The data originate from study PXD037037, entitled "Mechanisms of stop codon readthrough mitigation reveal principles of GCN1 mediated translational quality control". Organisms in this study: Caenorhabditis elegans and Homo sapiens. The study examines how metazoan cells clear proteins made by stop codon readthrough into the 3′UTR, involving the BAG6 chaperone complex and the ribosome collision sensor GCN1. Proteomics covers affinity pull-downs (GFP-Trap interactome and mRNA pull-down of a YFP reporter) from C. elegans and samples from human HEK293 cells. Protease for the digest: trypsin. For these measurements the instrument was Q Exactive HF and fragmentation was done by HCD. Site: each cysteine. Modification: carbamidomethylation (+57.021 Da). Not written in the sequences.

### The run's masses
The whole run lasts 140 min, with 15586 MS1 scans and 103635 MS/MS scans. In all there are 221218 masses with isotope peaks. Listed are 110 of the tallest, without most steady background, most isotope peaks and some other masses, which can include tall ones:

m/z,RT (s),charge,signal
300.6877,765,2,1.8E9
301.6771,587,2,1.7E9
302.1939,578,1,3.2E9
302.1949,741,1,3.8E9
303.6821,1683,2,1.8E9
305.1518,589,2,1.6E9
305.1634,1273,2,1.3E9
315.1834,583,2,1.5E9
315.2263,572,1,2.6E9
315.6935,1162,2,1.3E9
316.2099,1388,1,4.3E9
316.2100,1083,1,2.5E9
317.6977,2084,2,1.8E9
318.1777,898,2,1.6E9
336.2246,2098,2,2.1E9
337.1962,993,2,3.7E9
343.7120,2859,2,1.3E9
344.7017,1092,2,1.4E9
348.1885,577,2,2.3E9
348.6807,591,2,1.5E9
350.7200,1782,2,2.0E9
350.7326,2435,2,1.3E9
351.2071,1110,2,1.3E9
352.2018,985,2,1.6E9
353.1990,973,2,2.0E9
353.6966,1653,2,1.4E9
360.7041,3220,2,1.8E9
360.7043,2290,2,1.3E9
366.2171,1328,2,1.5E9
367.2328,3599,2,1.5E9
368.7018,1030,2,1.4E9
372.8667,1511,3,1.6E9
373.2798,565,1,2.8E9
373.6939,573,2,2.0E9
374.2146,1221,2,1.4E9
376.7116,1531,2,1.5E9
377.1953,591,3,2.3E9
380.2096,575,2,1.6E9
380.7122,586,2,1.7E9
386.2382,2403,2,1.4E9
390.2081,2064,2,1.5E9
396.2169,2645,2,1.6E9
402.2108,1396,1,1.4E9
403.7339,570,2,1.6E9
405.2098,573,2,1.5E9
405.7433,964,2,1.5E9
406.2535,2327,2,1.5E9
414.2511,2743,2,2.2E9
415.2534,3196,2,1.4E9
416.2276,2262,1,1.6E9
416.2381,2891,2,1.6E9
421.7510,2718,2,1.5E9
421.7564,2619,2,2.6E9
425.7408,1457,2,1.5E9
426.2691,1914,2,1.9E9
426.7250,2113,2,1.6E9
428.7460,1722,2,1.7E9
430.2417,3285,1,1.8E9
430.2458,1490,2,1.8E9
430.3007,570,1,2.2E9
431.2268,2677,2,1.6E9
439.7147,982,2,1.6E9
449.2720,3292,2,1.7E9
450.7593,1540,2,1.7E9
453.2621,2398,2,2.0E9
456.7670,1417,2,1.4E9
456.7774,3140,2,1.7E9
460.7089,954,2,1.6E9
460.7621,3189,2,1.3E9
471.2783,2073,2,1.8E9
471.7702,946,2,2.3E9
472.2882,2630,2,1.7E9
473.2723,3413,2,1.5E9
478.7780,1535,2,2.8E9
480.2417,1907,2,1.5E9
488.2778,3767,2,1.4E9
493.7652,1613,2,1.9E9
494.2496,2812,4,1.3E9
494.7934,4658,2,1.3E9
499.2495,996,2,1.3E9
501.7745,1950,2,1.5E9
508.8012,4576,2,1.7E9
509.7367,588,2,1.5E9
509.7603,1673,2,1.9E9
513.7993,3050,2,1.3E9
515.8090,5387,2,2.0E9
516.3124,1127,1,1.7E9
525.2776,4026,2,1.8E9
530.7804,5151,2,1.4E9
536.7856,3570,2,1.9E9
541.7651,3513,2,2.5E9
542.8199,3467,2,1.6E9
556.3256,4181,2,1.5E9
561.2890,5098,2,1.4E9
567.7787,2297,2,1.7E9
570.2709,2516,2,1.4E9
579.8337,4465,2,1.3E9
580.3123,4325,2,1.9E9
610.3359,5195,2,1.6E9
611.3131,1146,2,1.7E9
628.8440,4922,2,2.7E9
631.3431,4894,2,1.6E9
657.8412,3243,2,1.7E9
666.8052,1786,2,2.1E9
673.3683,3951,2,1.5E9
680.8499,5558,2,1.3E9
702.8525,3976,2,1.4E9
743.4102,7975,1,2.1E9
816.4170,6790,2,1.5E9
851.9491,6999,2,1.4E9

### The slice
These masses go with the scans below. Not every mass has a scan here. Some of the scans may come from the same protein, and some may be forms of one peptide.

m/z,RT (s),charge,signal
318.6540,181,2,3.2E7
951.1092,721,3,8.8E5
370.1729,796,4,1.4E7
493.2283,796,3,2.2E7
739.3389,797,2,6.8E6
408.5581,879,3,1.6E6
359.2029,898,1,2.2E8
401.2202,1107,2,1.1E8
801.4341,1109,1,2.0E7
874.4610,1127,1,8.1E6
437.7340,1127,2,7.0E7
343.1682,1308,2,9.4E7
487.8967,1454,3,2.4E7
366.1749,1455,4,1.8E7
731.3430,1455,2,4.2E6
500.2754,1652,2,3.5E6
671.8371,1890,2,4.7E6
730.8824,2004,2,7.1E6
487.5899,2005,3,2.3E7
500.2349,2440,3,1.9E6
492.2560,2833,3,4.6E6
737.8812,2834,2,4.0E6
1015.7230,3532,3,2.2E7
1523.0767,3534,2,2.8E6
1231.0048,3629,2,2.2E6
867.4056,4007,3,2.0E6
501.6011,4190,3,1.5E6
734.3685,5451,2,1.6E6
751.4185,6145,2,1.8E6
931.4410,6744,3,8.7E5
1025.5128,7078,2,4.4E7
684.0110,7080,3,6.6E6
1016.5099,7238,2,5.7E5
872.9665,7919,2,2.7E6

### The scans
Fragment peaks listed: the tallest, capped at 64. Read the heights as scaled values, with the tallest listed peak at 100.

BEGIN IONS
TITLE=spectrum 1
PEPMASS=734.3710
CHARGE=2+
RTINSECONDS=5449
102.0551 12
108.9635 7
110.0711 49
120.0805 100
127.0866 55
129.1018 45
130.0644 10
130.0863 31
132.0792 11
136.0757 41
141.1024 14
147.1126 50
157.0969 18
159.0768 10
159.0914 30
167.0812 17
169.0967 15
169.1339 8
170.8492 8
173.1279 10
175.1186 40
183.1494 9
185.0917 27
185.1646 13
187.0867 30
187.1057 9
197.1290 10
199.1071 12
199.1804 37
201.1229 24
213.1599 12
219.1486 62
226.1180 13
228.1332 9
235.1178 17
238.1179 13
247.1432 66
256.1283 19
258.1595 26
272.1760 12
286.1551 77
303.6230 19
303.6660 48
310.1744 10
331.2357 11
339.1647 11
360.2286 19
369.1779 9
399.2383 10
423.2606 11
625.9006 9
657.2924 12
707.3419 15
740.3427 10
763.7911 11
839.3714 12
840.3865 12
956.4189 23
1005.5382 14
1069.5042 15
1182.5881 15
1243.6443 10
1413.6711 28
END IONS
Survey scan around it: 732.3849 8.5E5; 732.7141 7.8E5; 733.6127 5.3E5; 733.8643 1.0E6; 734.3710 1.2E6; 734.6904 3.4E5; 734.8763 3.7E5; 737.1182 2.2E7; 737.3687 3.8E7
Suggested sequence: VWILTDDSDIYK
Posterior probability: 99%
Matched peaks: 129.1018: y1-H2O; 130.0863: y1-NH3; 136.0757: imm Y; 147.1126: y1; 159.0914: imm W; 258.1595: a2; 286.1551: b2; 310.1744: y2; 399.2383: b3; 423.2606: y3; 740.3427: y6; 956.4189: y8; 1069.5042: y9; 1182.5881: y10

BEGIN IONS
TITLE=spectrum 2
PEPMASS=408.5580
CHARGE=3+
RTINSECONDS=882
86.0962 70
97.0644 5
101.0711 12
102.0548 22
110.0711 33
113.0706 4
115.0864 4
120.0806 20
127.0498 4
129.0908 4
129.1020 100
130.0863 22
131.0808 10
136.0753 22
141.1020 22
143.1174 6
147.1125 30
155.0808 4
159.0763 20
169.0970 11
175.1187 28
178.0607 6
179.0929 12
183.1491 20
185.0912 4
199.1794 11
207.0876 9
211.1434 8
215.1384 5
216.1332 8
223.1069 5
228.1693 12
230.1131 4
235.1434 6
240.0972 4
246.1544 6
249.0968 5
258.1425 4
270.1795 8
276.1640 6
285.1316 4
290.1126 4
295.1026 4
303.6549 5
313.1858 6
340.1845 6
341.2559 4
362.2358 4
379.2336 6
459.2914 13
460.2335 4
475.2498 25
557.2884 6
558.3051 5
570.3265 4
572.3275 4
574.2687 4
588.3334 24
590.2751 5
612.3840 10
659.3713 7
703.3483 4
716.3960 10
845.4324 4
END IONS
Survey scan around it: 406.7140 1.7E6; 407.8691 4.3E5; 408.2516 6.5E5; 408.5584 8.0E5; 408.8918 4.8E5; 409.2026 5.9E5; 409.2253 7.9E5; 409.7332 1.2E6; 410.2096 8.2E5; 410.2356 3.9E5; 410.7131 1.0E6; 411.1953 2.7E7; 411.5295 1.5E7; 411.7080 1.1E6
Suggested sequence: PAPIEQEPSKK
Posterior probability: 99%
Matched peaks: 86.0962: imm L/I; 101.0711: imm Q; 102.0548: imm E; 129.1020: y1-H2O; 130.0863: y1-NH3; 141.1020: a2; 147.1125: y1; 169.0970: b2; 313.1858: int. PSK; 340.1845: int. PIE; 362.2358: y3; 379.2336: b4; 459.2914: y4; 570.3265: y5-H2O; 588.3334: y5; 716.3960: y6; 845.4324: y7

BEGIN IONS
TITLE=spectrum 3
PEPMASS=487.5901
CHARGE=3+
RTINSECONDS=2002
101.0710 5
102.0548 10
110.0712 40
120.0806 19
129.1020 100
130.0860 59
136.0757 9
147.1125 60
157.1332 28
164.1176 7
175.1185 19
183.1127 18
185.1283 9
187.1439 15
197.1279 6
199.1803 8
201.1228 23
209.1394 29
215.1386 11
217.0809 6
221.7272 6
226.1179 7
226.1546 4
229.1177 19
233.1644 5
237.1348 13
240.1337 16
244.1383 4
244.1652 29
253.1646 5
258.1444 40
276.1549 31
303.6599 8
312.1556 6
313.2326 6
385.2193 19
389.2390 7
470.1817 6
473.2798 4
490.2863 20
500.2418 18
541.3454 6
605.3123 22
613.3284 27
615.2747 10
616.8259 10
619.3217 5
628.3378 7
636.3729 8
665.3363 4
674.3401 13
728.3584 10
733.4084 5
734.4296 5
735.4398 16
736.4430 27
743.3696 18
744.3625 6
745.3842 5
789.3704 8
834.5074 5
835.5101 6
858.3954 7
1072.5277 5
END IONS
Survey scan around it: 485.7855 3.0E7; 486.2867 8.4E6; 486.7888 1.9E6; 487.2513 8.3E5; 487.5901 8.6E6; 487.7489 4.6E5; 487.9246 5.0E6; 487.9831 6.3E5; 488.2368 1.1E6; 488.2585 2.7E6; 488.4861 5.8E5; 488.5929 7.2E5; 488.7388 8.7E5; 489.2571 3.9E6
Suggested sequence: LDLRDDKDTIEK
Posterior probability: 99%
Matched peaks: 102.0548: imm E; 129.1020: y1-H2O; 130.0860: y1-NH3; 147.1125: y1; 201.1228: a2; 229.1177: b2; 237.1348: y4-NH3^2; 258.1444: y2-H2O; 276.1549: y2; 385.2193: int. DLR; 389.2390: y3; 490.2863: y4; 500.2418: int. DLRD; 605.3123: y5; 613.3284: b5; 616.8259: y10^2; 665.3363: y11-H2O^2; 674.3401: y11^2; 728.3584: b6; 733.4084: y6; 1072.5277: b9

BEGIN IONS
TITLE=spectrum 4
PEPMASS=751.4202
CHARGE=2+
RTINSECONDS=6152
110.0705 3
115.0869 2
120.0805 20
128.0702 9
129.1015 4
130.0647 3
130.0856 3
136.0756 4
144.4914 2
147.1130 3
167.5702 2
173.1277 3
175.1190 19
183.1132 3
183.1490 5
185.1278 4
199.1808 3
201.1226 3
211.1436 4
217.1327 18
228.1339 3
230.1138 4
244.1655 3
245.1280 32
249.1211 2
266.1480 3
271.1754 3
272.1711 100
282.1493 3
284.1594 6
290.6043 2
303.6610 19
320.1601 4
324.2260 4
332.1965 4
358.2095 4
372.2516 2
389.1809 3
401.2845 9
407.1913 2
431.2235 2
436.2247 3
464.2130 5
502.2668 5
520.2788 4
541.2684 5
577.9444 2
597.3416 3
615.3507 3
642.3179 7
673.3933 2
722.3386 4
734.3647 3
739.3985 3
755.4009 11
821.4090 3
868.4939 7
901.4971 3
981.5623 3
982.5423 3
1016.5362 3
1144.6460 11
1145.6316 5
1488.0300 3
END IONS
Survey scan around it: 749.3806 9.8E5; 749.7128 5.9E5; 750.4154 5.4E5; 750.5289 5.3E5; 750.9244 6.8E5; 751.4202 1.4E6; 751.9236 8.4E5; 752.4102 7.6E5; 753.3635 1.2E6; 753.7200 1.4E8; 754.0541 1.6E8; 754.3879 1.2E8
Suggested sequence: PFIPILVSNYNPK
Posterior probability: 90%
Alternatives: LSTFALIITPGDPR at M+1 (5%)
Matched peaks for the first candidate: 120.0805: imm F; 129.1015: y1-H2O; 130.0856: y1-NH3; 136.0756: imm Y; 147.1130: y1; 217.1327: a2; 244.1655: y2; 245.1280: b2; 324.2260: int. IPI; 358.2095: b3; 464.2130: int. VSNY; 722.3386: y6; 821.4090: y7; 981.5623: b9; 1144.6460: b10

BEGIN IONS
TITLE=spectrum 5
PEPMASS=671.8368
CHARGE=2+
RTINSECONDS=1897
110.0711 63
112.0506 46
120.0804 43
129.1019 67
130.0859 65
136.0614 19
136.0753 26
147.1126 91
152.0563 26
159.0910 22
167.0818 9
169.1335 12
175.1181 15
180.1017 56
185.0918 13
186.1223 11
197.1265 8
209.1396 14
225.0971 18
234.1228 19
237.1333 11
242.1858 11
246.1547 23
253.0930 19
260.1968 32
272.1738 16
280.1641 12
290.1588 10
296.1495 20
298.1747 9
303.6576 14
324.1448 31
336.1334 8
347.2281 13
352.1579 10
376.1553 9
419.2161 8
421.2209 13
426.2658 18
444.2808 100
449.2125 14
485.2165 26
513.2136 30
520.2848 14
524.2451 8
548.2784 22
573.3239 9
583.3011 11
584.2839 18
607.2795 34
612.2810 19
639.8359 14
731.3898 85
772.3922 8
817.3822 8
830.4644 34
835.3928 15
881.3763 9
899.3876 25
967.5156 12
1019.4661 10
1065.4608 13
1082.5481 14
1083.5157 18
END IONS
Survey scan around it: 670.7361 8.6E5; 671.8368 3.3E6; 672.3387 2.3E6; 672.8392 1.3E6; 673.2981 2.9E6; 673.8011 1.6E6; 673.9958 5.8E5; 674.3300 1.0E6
Suggested sequence: LM[Oxidation]DHVGTEPSIK
Posterior probability: 99%
Matched peaks: 110.0711: imm H; 129.1019: y1-H2O; 130.0859: y1-NH3; 147.1126: y1; 167.0818: int. PS-H2O; 185.0918: int. PS; 197.1265: b2-CH4SO; 209.1396: int. HV-CO; 225.0971: int. DH-CO; 237.1333: int. HV; 242.1858: y2-H2O; 253.0930: int. DH; 260.1968: y2; 280.1641: int. PSI-H2O; 298.1747: int. PSI; 347.2281: y3; 376.1553: b3; 426.2658: y4-H2O; 444.2808: y4; 449.2125: b4-CH4SO; 485.2165: a4; 513.2136: b4; 548.2784: b5-CH4SO; 573.3239: y5; 584.2839: a5; 612.2810: b5; 639.8359: precursor-CH4SO^2; 731.3898: y7; 830.4644: y8; 835.3928: b8-CH4SO; 881.3763: b8-H2O; 899.3876: b8; 967.5156: y9; 1065.4608: b10-H2O; 1082.5481: y10

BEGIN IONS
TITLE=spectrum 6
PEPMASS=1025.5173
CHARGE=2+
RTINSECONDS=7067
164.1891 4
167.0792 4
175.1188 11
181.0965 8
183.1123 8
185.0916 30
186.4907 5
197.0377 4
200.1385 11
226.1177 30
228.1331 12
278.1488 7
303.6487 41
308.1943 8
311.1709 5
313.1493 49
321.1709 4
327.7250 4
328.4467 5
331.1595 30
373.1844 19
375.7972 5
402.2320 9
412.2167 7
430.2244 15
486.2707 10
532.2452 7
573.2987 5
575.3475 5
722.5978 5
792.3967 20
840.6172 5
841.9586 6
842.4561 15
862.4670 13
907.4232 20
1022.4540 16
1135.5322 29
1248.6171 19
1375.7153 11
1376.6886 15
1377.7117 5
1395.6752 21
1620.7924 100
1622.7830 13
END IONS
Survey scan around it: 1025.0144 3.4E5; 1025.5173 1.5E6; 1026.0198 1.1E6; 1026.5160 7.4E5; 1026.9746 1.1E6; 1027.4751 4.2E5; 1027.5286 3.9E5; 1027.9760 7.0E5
Suggested sequence: TTQVPQFILDDFIQNDR
Posterior probability: 99%
Matched peaks: 175.1188: y1; 185.0916: b2-H2O; 200.1385: int. QV-CO; 226.1177: int. PQ; 228.1331: int. QV; 313.1493: b3-H2O; 331.1595: b3; 373.1844: int. PQF; 402.2320: a4; 412.2167: b4-H2O; 430.2244: b4; 486.2707: int. PQFI; 532.2452: y4; 792.3967: y6; 907.4232: y7; 1022.4540: y8; 1135.5322: y9; 1248.6171: y10; 1395.6752: y11; 1620.7924: y13

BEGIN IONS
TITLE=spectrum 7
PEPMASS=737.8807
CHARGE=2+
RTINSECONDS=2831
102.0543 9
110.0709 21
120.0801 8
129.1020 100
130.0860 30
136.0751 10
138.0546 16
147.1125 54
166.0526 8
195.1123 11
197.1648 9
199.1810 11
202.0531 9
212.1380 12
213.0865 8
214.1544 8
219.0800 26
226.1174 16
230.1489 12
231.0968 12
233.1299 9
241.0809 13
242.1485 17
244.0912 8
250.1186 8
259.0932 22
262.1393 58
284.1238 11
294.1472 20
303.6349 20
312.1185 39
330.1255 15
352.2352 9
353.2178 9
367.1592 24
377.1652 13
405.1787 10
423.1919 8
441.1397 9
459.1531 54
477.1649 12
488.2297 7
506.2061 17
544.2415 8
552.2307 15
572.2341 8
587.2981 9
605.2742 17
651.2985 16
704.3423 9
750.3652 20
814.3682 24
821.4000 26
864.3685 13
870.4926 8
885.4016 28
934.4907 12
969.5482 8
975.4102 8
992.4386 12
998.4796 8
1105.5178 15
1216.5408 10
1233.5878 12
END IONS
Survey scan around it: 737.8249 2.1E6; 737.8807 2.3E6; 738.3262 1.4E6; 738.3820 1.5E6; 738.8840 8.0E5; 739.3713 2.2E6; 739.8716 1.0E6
Suggested sequence: KLQIQCVVEDDK
Posterior probability: 99%
Matched peaks: 102.0543: imm E; 129.1020: y1-H2O; 130.0860: y1-NH3; 147.1125: y1; 262.1393: y2; 352.2352: b3-H2O; 353.2178: b3-NH3; 377.1652: y3; 506.2061: y4; 605.2742: y5; 704.3423: y6; 864.3685: y7; 870.4926: b7; 969.5482: b8; 975.4102: y8-NH3; 992.4386: y8; 1105.5178: y9; 1216.5408: y10-NH3; 1233.5878: y10
Apparently also in the isolation window: EEAM[Oxidation]IAYVEEM[Oxidation]K, charge 2, m/z 737.82; its peaks: 259.0932: b2; 294.1472: y2; 423.1919: y3; 477.1649: b4; 552.2307: y4; 651.2985: y5; 814.3682: y6; 885.4016: y7; 998.4796: y8

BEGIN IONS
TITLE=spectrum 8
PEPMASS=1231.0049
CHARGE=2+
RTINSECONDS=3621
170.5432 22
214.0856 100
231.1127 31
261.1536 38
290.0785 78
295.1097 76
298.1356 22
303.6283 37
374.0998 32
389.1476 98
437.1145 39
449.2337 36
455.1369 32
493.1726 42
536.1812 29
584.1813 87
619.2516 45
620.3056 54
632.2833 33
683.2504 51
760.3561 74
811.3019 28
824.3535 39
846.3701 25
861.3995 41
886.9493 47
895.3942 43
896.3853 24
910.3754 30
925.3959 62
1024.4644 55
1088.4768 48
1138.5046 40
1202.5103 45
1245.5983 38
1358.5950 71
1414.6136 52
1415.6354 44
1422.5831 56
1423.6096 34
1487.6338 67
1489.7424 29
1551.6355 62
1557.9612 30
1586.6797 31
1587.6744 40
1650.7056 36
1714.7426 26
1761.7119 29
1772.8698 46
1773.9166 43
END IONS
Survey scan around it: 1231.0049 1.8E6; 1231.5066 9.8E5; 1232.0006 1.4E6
Suggested sequence: FM[Oxidation]CEVQVEGYNYTGM[Oxidation]GNSTNK
Posterior probability: 99%
Matched peaks: 231.1127: b2-CH4SO; 261.1536: y2; 295.1097: b2; 389.1476: int. CEV; 437.1145: int. M[Oxidation]CE; 449.2337: y4; 455.1369: b3; 536.1812: int. M[Oxidation]CEV; 584.1813: b4; 619.2516: b5-CH4SO; 620.3056: y6; 683.2504: b5; 760.3561: y8-CH4SO; 811.3019: b6; 824.3535: y8; 861.3995: y9-CH4SO; 910.3754: b7; 925.3959: y9; 1024.4644: y10-CH4SO; 1088.4768: y10; 1138.5046: y11-CH4SO; 1202.5103: y11; 1358.5950: y13-CH4SO; 1422.5831: y13; 1487.6338: y14-CH4SO; 1551.6355: y14; 1650.7056: y15; 1761.7119: y16-NH3

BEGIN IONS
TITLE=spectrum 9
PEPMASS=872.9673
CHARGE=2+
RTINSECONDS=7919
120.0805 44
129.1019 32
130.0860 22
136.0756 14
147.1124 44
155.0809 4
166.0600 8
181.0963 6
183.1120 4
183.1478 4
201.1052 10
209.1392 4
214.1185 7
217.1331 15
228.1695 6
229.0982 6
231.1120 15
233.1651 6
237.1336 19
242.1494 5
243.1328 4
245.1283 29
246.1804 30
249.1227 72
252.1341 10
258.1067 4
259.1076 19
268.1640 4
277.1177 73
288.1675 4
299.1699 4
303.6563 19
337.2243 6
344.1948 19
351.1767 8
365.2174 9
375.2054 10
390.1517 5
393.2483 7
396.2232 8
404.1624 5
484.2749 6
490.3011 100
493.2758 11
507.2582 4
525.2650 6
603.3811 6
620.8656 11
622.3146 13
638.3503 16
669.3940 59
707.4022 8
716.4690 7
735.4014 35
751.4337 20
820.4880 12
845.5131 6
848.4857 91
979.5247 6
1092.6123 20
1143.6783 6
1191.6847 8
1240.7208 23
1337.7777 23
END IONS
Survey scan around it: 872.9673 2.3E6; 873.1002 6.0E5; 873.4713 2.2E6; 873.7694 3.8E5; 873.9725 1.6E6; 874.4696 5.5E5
Suggested sequence: EFMPPGLQELIPFVK
Posterior probability: 99%
Matched peaks: 120.0805: imm F; 129.1019: y1-H2O; 130.0860: y1-NH3; 147.1124: y1; 155.0809: int. PG; 201.1052: int. MP-CO; 217.1331: int. PF-CO; 228.1695: y2-H2O; 229.0982: int. MP; 242.1494: int. LQ; 243.1328: int. EL; 245.1283: int. PF; 246.1804: y2; 249.1227: a2; 252.1341: int. PPG; 258.1067: int. QE; 259.1076: b2-H2O; 268.1640: int. PGL; 277.1177: b2; 299.1699: int. GLQ; 344.1948: int. PFV; 365.2174: int. PPGL; 393.2483: y3; 396.2232: int. PGLQ; 484.2749: int. LQEL; 490.3011: y4; 493.2758: int. PPGLQ; 525.2650: int. PGLQE; 603.3811: y5; 620.8656: y11^2; 622.3146: int. PPGLQE; 638.3503: int. PGLQEL; 669.3940: y12^2; 716.4690: y6; 845.5131: y7; 1143.6783: y10; 1240.7208: y11; 1337.7777: y12

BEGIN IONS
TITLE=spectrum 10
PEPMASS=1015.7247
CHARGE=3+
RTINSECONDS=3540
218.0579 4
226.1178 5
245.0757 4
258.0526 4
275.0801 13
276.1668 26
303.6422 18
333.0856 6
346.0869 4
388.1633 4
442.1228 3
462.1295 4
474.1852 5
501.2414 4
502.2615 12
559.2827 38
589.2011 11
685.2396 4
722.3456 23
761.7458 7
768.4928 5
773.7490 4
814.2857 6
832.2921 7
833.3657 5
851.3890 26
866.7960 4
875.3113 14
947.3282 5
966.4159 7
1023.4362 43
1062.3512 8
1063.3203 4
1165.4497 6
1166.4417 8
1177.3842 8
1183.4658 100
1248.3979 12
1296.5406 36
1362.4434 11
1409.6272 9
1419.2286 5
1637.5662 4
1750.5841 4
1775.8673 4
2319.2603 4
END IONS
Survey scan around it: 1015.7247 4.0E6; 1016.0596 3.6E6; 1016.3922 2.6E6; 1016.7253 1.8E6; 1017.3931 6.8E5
Suggested sequence: DKDDDGGEDDDANCNLICGDEYGPETR
Posterior probability: 99%
Matched peaks: 218.0579: int. CG; 226.1178: b2-H2O; 245.0757: int. ED; 275.0801: int. NC; 276.1668: y2; 333.0856: int. CGD; 346.0869: int. DDD; 388.1633: int. CNL; 462.1295: int. CGDE; 474.1852: b4; 502.2615: y4; 559.2827: y5; 589.2011: b5; 685.2396: b7-H2O; 722.3456: y6; 761.7458: b14^2; 814.2857: b8-H2O; 832.2921: b8; 833.3657: y7-H2O; 851.3890: y7; 866.7960: b16-NH3^2; 875.3113: b16^2; 947.3282: b9; 966.4159: y8; 1023.4362: y9; 1062.3512: b10; 1165.4497: y10-H2O; 1166.4417: y10-NH3; 1177.3842: b11; 1183.4658: y10; 1248.3979: b12; 1296.5406: y11; 1362.4434: b13; 1409.6272: y12

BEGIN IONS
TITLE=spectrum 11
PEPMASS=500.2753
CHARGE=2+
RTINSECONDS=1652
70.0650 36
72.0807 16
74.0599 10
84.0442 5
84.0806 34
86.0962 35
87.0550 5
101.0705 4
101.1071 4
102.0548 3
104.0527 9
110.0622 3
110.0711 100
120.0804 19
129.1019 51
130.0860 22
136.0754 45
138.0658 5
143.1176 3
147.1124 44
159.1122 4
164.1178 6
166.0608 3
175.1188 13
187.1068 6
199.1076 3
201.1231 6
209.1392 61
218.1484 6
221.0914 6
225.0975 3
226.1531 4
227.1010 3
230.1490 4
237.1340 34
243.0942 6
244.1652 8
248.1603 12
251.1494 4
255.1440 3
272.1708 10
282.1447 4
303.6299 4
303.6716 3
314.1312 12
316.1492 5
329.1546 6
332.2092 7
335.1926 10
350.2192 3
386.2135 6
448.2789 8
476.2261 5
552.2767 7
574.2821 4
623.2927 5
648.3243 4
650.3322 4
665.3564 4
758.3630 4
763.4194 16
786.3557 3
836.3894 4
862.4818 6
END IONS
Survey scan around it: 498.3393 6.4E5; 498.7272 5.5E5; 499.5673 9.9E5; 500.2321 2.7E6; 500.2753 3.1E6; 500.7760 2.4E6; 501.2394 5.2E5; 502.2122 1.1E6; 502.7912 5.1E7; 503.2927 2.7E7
Suggested sequence: HVLSDLSTK
Posterior probability: 99%
Matched peaks: 72.0807: imm V; 74.0599: imm T; 84.0806: imm K-NH3; 86.0962: imm L/I; 101.1071: imm K; 110.0711: imm H; 129.1019: y1-H2O; 130.0860: y1-NH3; 147.1124: y1; 201.1231: int. LS; 209.1392: a2; 230.1490: y2-H2O; 237.1340: b2; 248.1603: y2; 316.1492: int. LSD; 332.2092: b3-H2O; 335.1926: y3; 350.2192: b3; 448.2789: y4; 552.2767: b5; 650.3322: y6; 665.3564: b6; 763.4194: y7; 862.4818: y8
Apparently also in the isolation window: RGDFFYHSENPK, charge 3, m/z 499.57; its peaks: 244.1652: y2; 329.1546: b3; 476.2261: b4; 574.2821: y5; 623.2927: b5; 786.3557: b6

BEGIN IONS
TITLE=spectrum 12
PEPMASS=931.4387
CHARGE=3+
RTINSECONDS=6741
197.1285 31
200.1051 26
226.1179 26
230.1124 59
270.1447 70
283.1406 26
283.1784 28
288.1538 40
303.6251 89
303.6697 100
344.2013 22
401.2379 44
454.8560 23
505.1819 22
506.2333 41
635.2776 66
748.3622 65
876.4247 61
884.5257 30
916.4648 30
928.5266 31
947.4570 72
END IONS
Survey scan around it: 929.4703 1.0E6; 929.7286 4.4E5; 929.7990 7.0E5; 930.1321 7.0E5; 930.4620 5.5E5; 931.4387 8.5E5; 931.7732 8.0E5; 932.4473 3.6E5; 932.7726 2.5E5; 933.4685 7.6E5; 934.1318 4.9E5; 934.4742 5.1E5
Suggested sequence: no confident match

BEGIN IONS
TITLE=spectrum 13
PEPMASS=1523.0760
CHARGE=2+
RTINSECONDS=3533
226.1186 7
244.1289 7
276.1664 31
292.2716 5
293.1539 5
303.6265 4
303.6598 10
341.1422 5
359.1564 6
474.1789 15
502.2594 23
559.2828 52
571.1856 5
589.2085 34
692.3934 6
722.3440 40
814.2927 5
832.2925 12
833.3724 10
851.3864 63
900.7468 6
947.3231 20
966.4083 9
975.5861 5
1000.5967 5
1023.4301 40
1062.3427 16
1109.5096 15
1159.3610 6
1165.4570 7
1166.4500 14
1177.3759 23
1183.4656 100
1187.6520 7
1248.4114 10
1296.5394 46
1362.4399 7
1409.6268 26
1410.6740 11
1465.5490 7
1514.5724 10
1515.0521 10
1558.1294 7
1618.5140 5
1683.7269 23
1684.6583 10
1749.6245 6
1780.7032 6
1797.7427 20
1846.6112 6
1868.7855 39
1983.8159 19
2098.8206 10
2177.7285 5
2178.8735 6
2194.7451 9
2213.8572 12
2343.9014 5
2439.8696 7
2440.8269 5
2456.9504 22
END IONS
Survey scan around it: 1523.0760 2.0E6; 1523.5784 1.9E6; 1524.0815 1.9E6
Same neutral mass as scan 10, in a different charge state and at about the same time. Shared peaks include that scan's y5, y6, y7, y8, y9, y10, y11 and y12.
Suggested sequence: DKDDDGGEDDDANCNLICGDEYGPETR
Posterior probability: 99%
Matched peaks: 226.1186: b2-H2O; 244.1289: b2; 276.1664: y2; 341.1422: b3-H2O; 359.1564: b3; 474.1789: b4; 502.2594: y4; 559.2828: y5; 589.2085: b5; 722.3440: y6; 814.2927: b8-H2O; 832.2925: b8; 833.3724: y7-H2O; 851.3864: y7; 947.3231: b9; 966.4083: y8; 1023.4301: y9; 1062.3427: b10; 1159.3610: b11-H2O; 1165.4570: y10-H2O; 1166.4500: y10-NH3; 1177.3759: b11; 1183.4656: y10; 1248.4114: b12; 1296.5394: y11; 1362.4399: b13; 1409.6268: y12; 1465.5490: y26^2; 1514.5724: precursor-NH3^2; 1618.5140: b15-H2O; 1683.7269: y14; 1749.6245: b16; 1780.7032: y15-NH3; 1797.7427: y15; 1868.7855: y16; 1983.8159: y17; 2098.8206: y18; 2177.7285: b20-NH3; 2194.7451: b20; 2213.8572: y19; 2456.9504: y22

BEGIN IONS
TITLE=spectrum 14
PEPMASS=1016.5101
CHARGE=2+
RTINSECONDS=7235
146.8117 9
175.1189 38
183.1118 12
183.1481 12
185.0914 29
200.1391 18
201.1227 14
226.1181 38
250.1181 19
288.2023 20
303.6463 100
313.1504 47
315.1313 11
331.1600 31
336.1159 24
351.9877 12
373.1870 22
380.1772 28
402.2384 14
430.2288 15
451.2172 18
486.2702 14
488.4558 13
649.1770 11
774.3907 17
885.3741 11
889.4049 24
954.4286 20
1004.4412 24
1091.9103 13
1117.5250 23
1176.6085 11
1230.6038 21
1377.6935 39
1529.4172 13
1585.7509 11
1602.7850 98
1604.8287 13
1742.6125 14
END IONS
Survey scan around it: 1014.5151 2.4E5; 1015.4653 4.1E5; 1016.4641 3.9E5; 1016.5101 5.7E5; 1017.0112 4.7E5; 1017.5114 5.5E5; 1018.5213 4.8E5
Compared with scan 6, the neutral mass is about 18.01 Da lighter. Recurring here: that scan's b3, b4 and y1. Moved by the same mass: that scan's y6 to 774.3907, y7 to 889.4049, y8 to 1004.4412, y9 to 1117.5250, y10 to 1230.6038.
Suggested sequence: TTQVPQFILDDFIQND[Dehydrated]R
Posterior probability: 80%
Alternatives: other (20%)
Matched peaks: 175.1189: y1; 185.0914: b2-H2O; 226.1181: int. PQ; 313.1504: b3-H2O; 331.1600: b3; 373.1870: int. PQF; 430.2288: b4; 486.2702: int. PQFI; 774.3907: y6; 889.4049: y7; 1004.4412: y8; 1117.5250: y9; 1230.6038: y10; 1377.6935: y11; 1585.7509: y13-NH3; 1602.7850: y13

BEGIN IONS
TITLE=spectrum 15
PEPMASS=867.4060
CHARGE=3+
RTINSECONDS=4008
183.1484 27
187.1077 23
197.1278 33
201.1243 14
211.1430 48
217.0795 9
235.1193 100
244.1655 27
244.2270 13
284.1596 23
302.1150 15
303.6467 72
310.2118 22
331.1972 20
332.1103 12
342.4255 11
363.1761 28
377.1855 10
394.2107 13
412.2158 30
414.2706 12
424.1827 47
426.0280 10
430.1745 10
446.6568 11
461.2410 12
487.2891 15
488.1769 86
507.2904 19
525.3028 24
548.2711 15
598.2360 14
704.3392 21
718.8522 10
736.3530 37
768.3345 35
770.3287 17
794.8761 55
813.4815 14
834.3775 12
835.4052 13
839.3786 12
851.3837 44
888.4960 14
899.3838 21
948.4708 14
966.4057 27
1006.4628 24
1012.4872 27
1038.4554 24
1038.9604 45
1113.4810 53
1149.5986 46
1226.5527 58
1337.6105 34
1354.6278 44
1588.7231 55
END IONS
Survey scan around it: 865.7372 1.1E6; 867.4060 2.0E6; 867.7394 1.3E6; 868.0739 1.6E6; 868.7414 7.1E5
Suggested sequence: IPVSQPGM[Oxidation]ADPHQLFDDTSSAQSR
Posterior probability: 99%
Matched peaks: 183.1484: a2; 211.1430: b2; 284.1596: int. PVS; 302.1150: int. PGM[Oxidation]; 310.2118: b3; 332.1103: int. DDT; 363.1761: int. PHQ; 412.2158: int. PVSQ; 430.1745: int. QPGM[Oxidation]; 461.2410: y4; 488.1769: int. PGM[Oxidation]AD; 507.2904: b5-H2O; 525.3028: b5; 548.2711: y5; 736.3530: y7; 794.8761: y14^2; 851.3837: y8; 948.4708: b10-CH4SO; 966.4057: y9; 1006.4628: y19-CH4SO^2; 1012.4872: b10; 1038.4554: y19^2; 1038.9604: y19^2 M+1; 1113.4810: y10; 1226.5527: y11; 1337.6105: y12-NH3; 1354.6278: y12; 1588.7231: y14

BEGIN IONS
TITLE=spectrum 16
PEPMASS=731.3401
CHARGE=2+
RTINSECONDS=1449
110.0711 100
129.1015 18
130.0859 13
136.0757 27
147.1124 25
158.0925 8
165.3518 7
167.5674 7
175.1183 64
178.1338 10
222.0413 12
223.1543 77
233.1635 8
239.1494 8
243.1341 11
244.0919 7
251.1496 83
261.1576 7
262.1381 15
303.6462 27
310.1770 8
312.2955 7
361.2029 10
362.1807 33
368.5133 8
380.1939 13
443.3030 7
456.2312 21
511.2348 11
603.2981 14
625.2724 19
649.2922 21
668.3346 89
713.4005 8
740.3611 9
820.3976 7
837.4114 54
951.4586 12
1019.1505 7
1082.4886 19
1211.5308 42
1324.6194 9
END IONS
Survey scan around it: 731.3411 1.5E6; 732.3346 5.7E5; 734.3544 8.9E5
Suggested sequence: HLEMNPHFGSHR
Posterior probability: 99%
Matched peaks: 110.0711: imm H; 158.0925: y1-NH3; 175.1183: y1; 223.1543: a2; 243.1341: int. LE; 251.1496: b2; 362.1807: b3-H2O; 380.1939: b3; 456.2312: y4; 511.2348: b4; 603.2981: y5; 625.2724: b5; 740.3611: y6; 820.3976: y7-NH3; 837.4114: y7; 951.4586: y8; 1082.4886: y9; 1211.5308: y10; 1324.6194: y11

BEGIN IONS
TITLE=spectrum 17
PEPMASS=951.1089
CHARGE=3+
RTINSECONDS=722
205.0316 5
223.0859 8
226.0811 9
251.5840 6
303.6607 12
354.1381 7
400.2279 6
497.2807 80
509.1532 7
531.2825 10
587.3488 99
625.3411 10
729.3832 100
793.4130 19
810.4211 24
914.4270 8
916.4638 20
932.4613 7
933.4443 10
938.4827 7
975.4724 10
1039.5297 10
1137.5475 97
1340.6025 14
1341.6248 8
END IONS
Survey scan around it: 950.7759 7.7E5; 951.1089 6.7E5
Suggested sequence: none found

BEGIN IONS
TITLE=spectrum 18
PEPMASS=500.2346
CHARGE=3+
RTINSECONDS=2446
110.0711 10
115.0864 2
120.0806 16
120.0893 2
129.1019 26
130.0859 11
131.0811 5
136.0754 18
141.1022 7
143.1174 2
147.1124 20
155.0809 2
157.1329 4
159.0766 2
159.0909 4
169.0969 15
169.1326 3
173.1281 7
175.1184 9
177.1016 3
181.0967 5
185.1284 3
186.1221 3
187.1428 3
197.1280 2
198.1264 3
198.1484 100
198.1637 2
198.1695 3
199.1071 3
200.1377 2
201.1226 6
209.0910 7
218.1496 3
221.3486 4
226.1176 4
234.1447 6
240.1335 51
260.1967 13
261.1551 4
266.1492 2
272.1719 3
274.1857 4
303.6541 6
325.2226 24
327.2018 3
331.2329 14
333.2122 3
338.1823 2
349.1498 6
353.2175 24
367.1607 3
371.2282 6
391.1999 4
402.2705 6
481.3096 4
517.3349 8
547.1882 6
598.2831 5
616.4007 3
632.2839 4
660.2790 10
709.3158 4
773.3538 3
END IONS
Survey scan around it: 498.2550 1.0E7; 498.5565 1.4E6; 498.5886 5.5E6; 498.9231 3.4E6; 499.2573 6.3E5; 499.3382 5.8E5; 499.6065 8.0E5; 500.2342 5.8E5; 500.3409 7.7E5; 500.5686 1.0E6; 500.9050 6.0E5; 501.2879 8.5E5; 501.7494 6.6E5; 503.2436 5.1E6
Suggested sequence: N[Deamidated]CRDLLQSSYNK
Posterior probability: 98%
Matched peaks: 129.1019: y1-H2O; 130.0859: y1-NH3; 131.0811: y2^2; 136.0754: imm Y; 147.1124: y1; 261.1551: y2; 547.1882: b4; 598.2831: y5; 632.2839: a5; 660.2790: b5; 709.3158: y6-NH3; 773.3538: b6

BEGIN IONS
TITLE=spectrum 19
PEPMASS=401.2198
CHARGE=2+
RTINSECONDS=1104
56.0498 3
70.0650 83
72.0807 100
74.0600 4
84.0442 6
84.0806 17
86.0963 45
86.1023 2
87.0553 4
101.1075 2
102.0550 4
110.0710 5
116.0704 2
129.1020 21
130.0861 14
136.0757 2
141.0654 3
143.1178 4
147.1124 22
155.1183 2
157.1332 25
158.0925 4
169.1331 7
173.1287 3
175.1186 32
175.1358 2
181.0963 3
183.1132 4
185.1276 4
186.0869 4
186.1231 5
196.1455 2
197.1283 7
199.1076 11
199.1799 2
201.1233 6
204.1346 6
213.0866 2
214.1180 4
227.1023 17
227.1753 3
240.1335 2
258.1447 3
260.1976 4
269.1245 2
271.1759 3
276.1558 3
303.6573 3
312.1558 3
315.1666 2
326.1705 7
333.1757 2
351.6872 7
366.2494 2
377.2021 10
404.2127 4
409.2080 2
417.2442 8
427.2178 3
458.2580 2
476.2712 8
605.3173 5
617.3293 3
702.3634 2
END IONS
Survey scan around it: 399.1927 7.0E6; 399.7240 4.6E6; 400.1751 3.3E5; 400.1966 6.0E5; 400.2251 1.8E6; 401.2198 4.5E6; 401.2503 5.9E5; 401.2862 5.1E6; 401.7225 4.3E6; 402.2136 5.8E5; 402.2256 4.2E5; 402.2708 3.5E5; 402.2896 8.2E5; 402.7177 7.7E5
Suggested sequence: VPEVTEK
Posterior probability: 99%
Matched peaks: 70.0650: imm P; 72.0807: imm V; 74.0600: imm T; 84.0442: imm E-H2O; 84.0806: imm K-NH3; 101.1075: imm K; 102.0550: imm E; 129.1020: y1-H2O; 130.0861: y1-NH3; 147.1124: y1; 169.1331: a2; 173.1287: int. VT-CO; 183.1132: int. VT-H2O; 197.1283: b2; 199.1076: int. PE-CO; 201.1233: int. VT; 227.1023: int. PE; 258.1447: y2-H2O; 276.1558: y2; 326.1705: b3; 351.6872: y6^2; 377.2021: y3; 427.2178: int. PEVT; 458.2580: y4-H2O; 476.2712: y4; 605.3173: y5; 702.3634: y6

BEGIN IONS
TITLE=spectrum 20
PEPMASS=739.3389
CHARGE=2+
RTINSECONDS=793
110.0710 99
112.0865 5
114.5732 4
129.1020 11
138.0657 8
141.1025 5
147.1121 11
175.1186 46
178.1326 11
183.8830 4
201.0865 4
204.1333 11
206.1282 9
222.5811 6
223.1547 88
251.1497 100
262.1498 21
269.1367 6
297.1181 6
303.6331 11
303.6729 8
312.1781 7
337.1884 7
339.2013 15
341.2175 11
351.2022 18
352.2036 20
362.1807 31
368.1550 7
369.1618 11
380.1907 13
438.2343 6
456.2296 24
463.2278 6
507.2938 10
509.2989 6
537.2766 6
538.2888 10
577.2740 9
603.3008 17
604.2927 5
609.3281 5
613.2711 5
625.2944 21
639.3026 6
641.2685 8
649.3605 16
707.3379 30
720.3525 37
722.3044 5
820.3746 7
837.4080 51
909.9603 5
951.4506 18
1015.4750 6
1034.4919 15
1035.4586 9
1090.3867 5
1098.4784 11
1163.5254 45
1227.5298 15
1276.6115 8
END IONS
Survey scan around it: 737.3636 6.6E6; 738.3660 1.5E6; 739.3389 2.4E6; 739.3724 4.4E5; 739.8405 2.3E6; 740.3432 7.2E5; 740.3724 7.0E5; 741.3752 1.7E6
Against scan 16, the neutral mass is about 16.00 Da heavier. Recurring here: scan 16's b2, b3, y1, y4, y5, y7 and y8. Moved by the same mass: that scan's b5 to 641.2685, y9 to 1098.4784, y10 to 1227.5298.
Suggested sequence: HLEM[Oxidation]NPHFGSHR
Posterior probability: 99%
Matched peaks: 110.0710: imm H; 112.0865: imm R-NH3; 175.1186: y1; 223.1547: a2; 251.1497: b2; 312.1781: y2; 362.1807: b3-H2O; 380.1907: b3; 456.2296: y4; 463.2278: b4-CH4SO; 577.2740: b5-CH4SO; 603.3008: y5; 613.2711: a5; 641.2685: b5; 707.3379: precursor-CH4SO^2; 820.3746: y7-NH3; 837.4080: y7; 951.4506: y8; 1015.4750: b9-CH4SO; 1034.4919: y9-CH4SO; 1098.4784: y9; 1163.5254: y10-CH4SO; 1227.5298: y10; 1276.6115: y11-CH4SO

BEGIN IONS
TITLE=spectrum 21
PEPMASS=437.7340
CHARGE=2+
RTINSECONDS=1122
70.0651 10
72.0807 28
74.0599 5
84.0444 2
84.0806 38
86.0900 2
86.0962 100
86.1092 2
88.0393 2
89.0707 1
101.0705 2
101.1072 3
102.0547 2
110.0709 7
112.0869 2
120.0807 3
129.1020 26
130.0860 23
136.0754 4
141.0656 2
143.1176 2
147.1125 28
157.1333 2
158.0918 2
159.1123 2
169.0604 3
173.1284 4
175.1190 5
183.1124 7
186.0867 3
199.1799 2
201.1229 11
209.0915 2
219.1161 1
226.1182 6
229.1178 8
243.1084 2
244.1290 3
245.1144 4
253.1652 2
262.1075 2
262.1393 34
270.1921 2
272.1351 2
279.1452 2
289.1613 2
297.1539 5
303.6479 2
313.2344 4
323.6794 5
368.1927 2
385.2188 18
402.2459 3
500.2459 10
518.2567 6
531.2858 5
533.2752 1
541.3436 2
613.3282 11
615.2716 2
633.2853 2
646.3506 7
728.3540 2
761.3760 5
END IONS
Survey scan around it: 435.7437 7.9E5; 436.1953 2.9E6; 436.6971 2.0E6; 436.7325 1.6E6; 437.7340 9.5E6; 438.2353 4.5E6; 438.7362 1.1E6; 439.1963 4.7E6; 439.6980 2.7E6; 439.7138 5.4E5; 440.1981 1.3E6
Relative to scan 3, the neutral mass is about 586.30 Da lighter. Shared peaks include that scan's b2, b5, b6 and y1. Moved by the same mass, divided by the ion's charge: that scan's y10^2 to 323.6794 (y5^2 here).
Suggested sequence: LDLRDDK
Posterior probability: 90%
Alternatives: LDRLDDK (5%)
Matched peaks for the first candidate: 84.0806: imm K-NH3; 86.0962: imm L/I; 88.0393: imm D; 101.1072: imm K; 112.0869: imm R-NH3; 129.1020: y1-H2O; 130.0860: y1-NH3; 147.1125: y1; 201.1229: a2; 229.1178: b2; 244.1290: y2-H2O; 245.1144: y2-NH3; 262.1393: y2; 270.1921: int. LR; 272.1351: int. RD; 323.6794: y5^2; 385.2188: int. DLR; 500.2459: int. DLRD; 613.3282: b5; 646.3506: y5; 728.3540: b6; 761.3760: y6

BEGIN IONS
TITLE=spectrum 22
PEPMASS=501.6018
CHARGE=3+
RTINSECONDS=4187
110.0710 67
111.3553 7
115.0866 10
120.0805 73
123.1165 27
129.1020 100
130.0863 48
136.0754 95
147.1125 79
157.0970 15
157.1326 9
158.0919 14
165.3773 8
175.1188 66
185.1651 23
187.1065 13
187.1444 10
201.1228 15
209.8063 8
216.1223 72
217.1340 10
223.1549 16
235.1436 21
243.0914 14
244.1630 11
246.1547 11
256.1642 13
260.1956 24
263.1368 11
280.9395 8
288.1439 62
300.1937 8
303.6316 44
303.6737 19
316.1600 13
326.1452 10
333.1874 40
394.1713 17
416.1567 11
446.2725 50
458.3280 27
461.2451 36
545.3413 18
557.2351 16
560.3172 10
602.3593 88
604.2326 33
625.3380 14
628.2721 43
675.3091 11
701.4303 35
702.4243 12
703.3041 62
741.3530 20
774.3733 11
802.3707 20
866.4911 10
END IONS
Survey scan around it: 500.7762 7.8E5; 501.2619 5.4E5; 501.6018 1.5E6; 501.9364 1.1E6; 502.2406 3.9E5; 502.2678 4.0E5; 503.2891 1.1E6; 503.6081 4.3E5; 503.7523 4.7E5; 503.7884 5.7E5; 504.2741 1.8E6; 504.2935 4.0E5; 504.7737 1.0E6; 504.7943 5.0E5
Suggested sequence: STHYDVVVGVLSAR
Posterior probability: 99%
Matched peaks: 110.0710: imm H; 136.0754: imm Y; 158.0919: y1-NH3; 175.1188: y1; 246.1547: y2; 256.1642: int. VVG; 300.1937: int. VLS; 316.1600: y3-NH3; 326.1452: b3; 333.1874: y3; 416.1567: int. HYD; 446.2725: y4; 545.3413: y5; 602.3593: y6; 604.2326: b5; 675.3091: a6; 701.4303: y7; 703.3041: b6; 774.3733: a7; 802.3707: b7

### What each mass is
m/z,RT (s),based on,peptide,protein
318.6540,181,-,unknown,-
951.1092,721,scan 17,unknown,-
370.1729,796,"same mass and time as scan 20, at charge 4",HLEM[Oxidation]NPHFGSHR,DHX9
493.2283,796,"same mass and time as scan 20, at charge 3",HLEM[Oxidation]NPHFGSHR,DHX9
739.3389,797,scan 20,HLEM[Oxidation]NPHFGSHR,DHX9
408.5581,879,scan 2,PAPIEQEPSKK,SARS1
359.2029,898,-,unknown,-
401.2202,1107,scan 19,VPEVTEK,CHLSN
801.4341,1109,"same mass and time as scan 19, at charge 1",VPEVTEK,CHLSN
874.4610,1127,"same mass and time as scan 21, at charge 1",LDLRDDK,RAC1 (or a close relative)
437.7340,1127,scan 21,LDLRDDK,RAC1 (or a close relative)
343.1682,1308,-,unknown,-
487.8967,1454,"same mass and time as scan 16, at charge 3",HLEMNPHFGSHR,DHX9
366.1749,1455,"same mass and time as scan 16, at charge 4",HLEMNPHFGSHR,DHX9
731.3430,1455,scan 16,HLEMNPHFGSHR,DHX9
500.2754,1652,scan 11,HVLSDLSTK,UFSP2
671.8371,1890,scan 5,LM[Oxidation]DHVGTEPSIK,RPN2
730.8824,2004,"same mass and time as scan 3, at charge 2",LDLRDDKDTIEK,RAC1 (or a close relative)
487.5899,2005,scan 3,LDLRDDKDTIEK,RAC1 (or a close relative)
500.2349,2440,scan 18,N[Deamidated]CRDLLQSSYNK,DAP3
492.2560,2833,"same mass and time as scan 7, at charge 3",KLQIQCVVEDDK,EEF1D (or a close relative)
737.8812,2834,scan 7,KLQIQCVVEDDK,EEF1D (or a close relative)
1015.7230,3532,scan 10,DKDDDGGEDDDANCNLICGDEYGPETR,DHX9
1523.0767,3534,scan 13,DKDDDGGEDDDANCNLICGDEYGPETR,DHX9
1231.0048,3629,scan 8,FM[Oxidation]CEVQVEGYNYTGM[Oxidation]GNSTNK,DHX9
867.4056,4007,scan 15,IPVSQPGM[Oxidation]ADPHQLFDDTSSAQSR,YIF1B
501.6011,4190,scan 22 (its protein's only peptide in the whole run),STHYDVVVGVLSAR,B3GALNT2 (rests on one peptide)
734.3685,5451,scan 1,VWILTDDSDIYK,WDR75
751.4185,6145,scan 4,PFIPILVSNYNPK,DAP3
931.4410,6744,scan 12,unknown,-
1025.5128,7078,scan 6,TTQVPQFILDDFIQNDR,DHX9
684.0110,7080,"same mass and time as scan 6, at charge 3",TTQVPQFILDDFIQNDR,DHX9
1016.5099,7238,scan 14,TTQVPQFILDDFIQND[Dehydrated]R (uncertain),"DHX9, if the peptide is right"
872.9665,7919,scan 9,EFMPPGLQELIPFVK,SARS1

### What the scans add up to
- Scans 2 and 9: 2 peptides of Serine--tRNA ligase, cytoplasmic (SARS1, P49591, Homo sapiens). These scans cover residues 458-483 of its 514 residues.
- Scans 3 and 21: 2 peptides of Ras-related C3 botulinum toxin substrate 1 (RAC1, P63000, Homo sapiens). These scans cover residues 117-128 of its 192 residues. Each could also come from a close relative.
- Scans 4 and 18: 2 peptides of Small ribosomal subunit protein mS29 (DAP3, P51398, Homo sapiens). These scans cover residues 164-175 and 339-351 of its 398 residues.
- Scans 6, 8, 10, 13, 16 and 20: 4 peptides of ATP-dependent RNA helicase A (DHX9, Q08211, Homo sapiens). These scans cover residues 34-54, 418-434, 595-621 and 669-680 of its 1270 residues. Scan 14 may belong here too.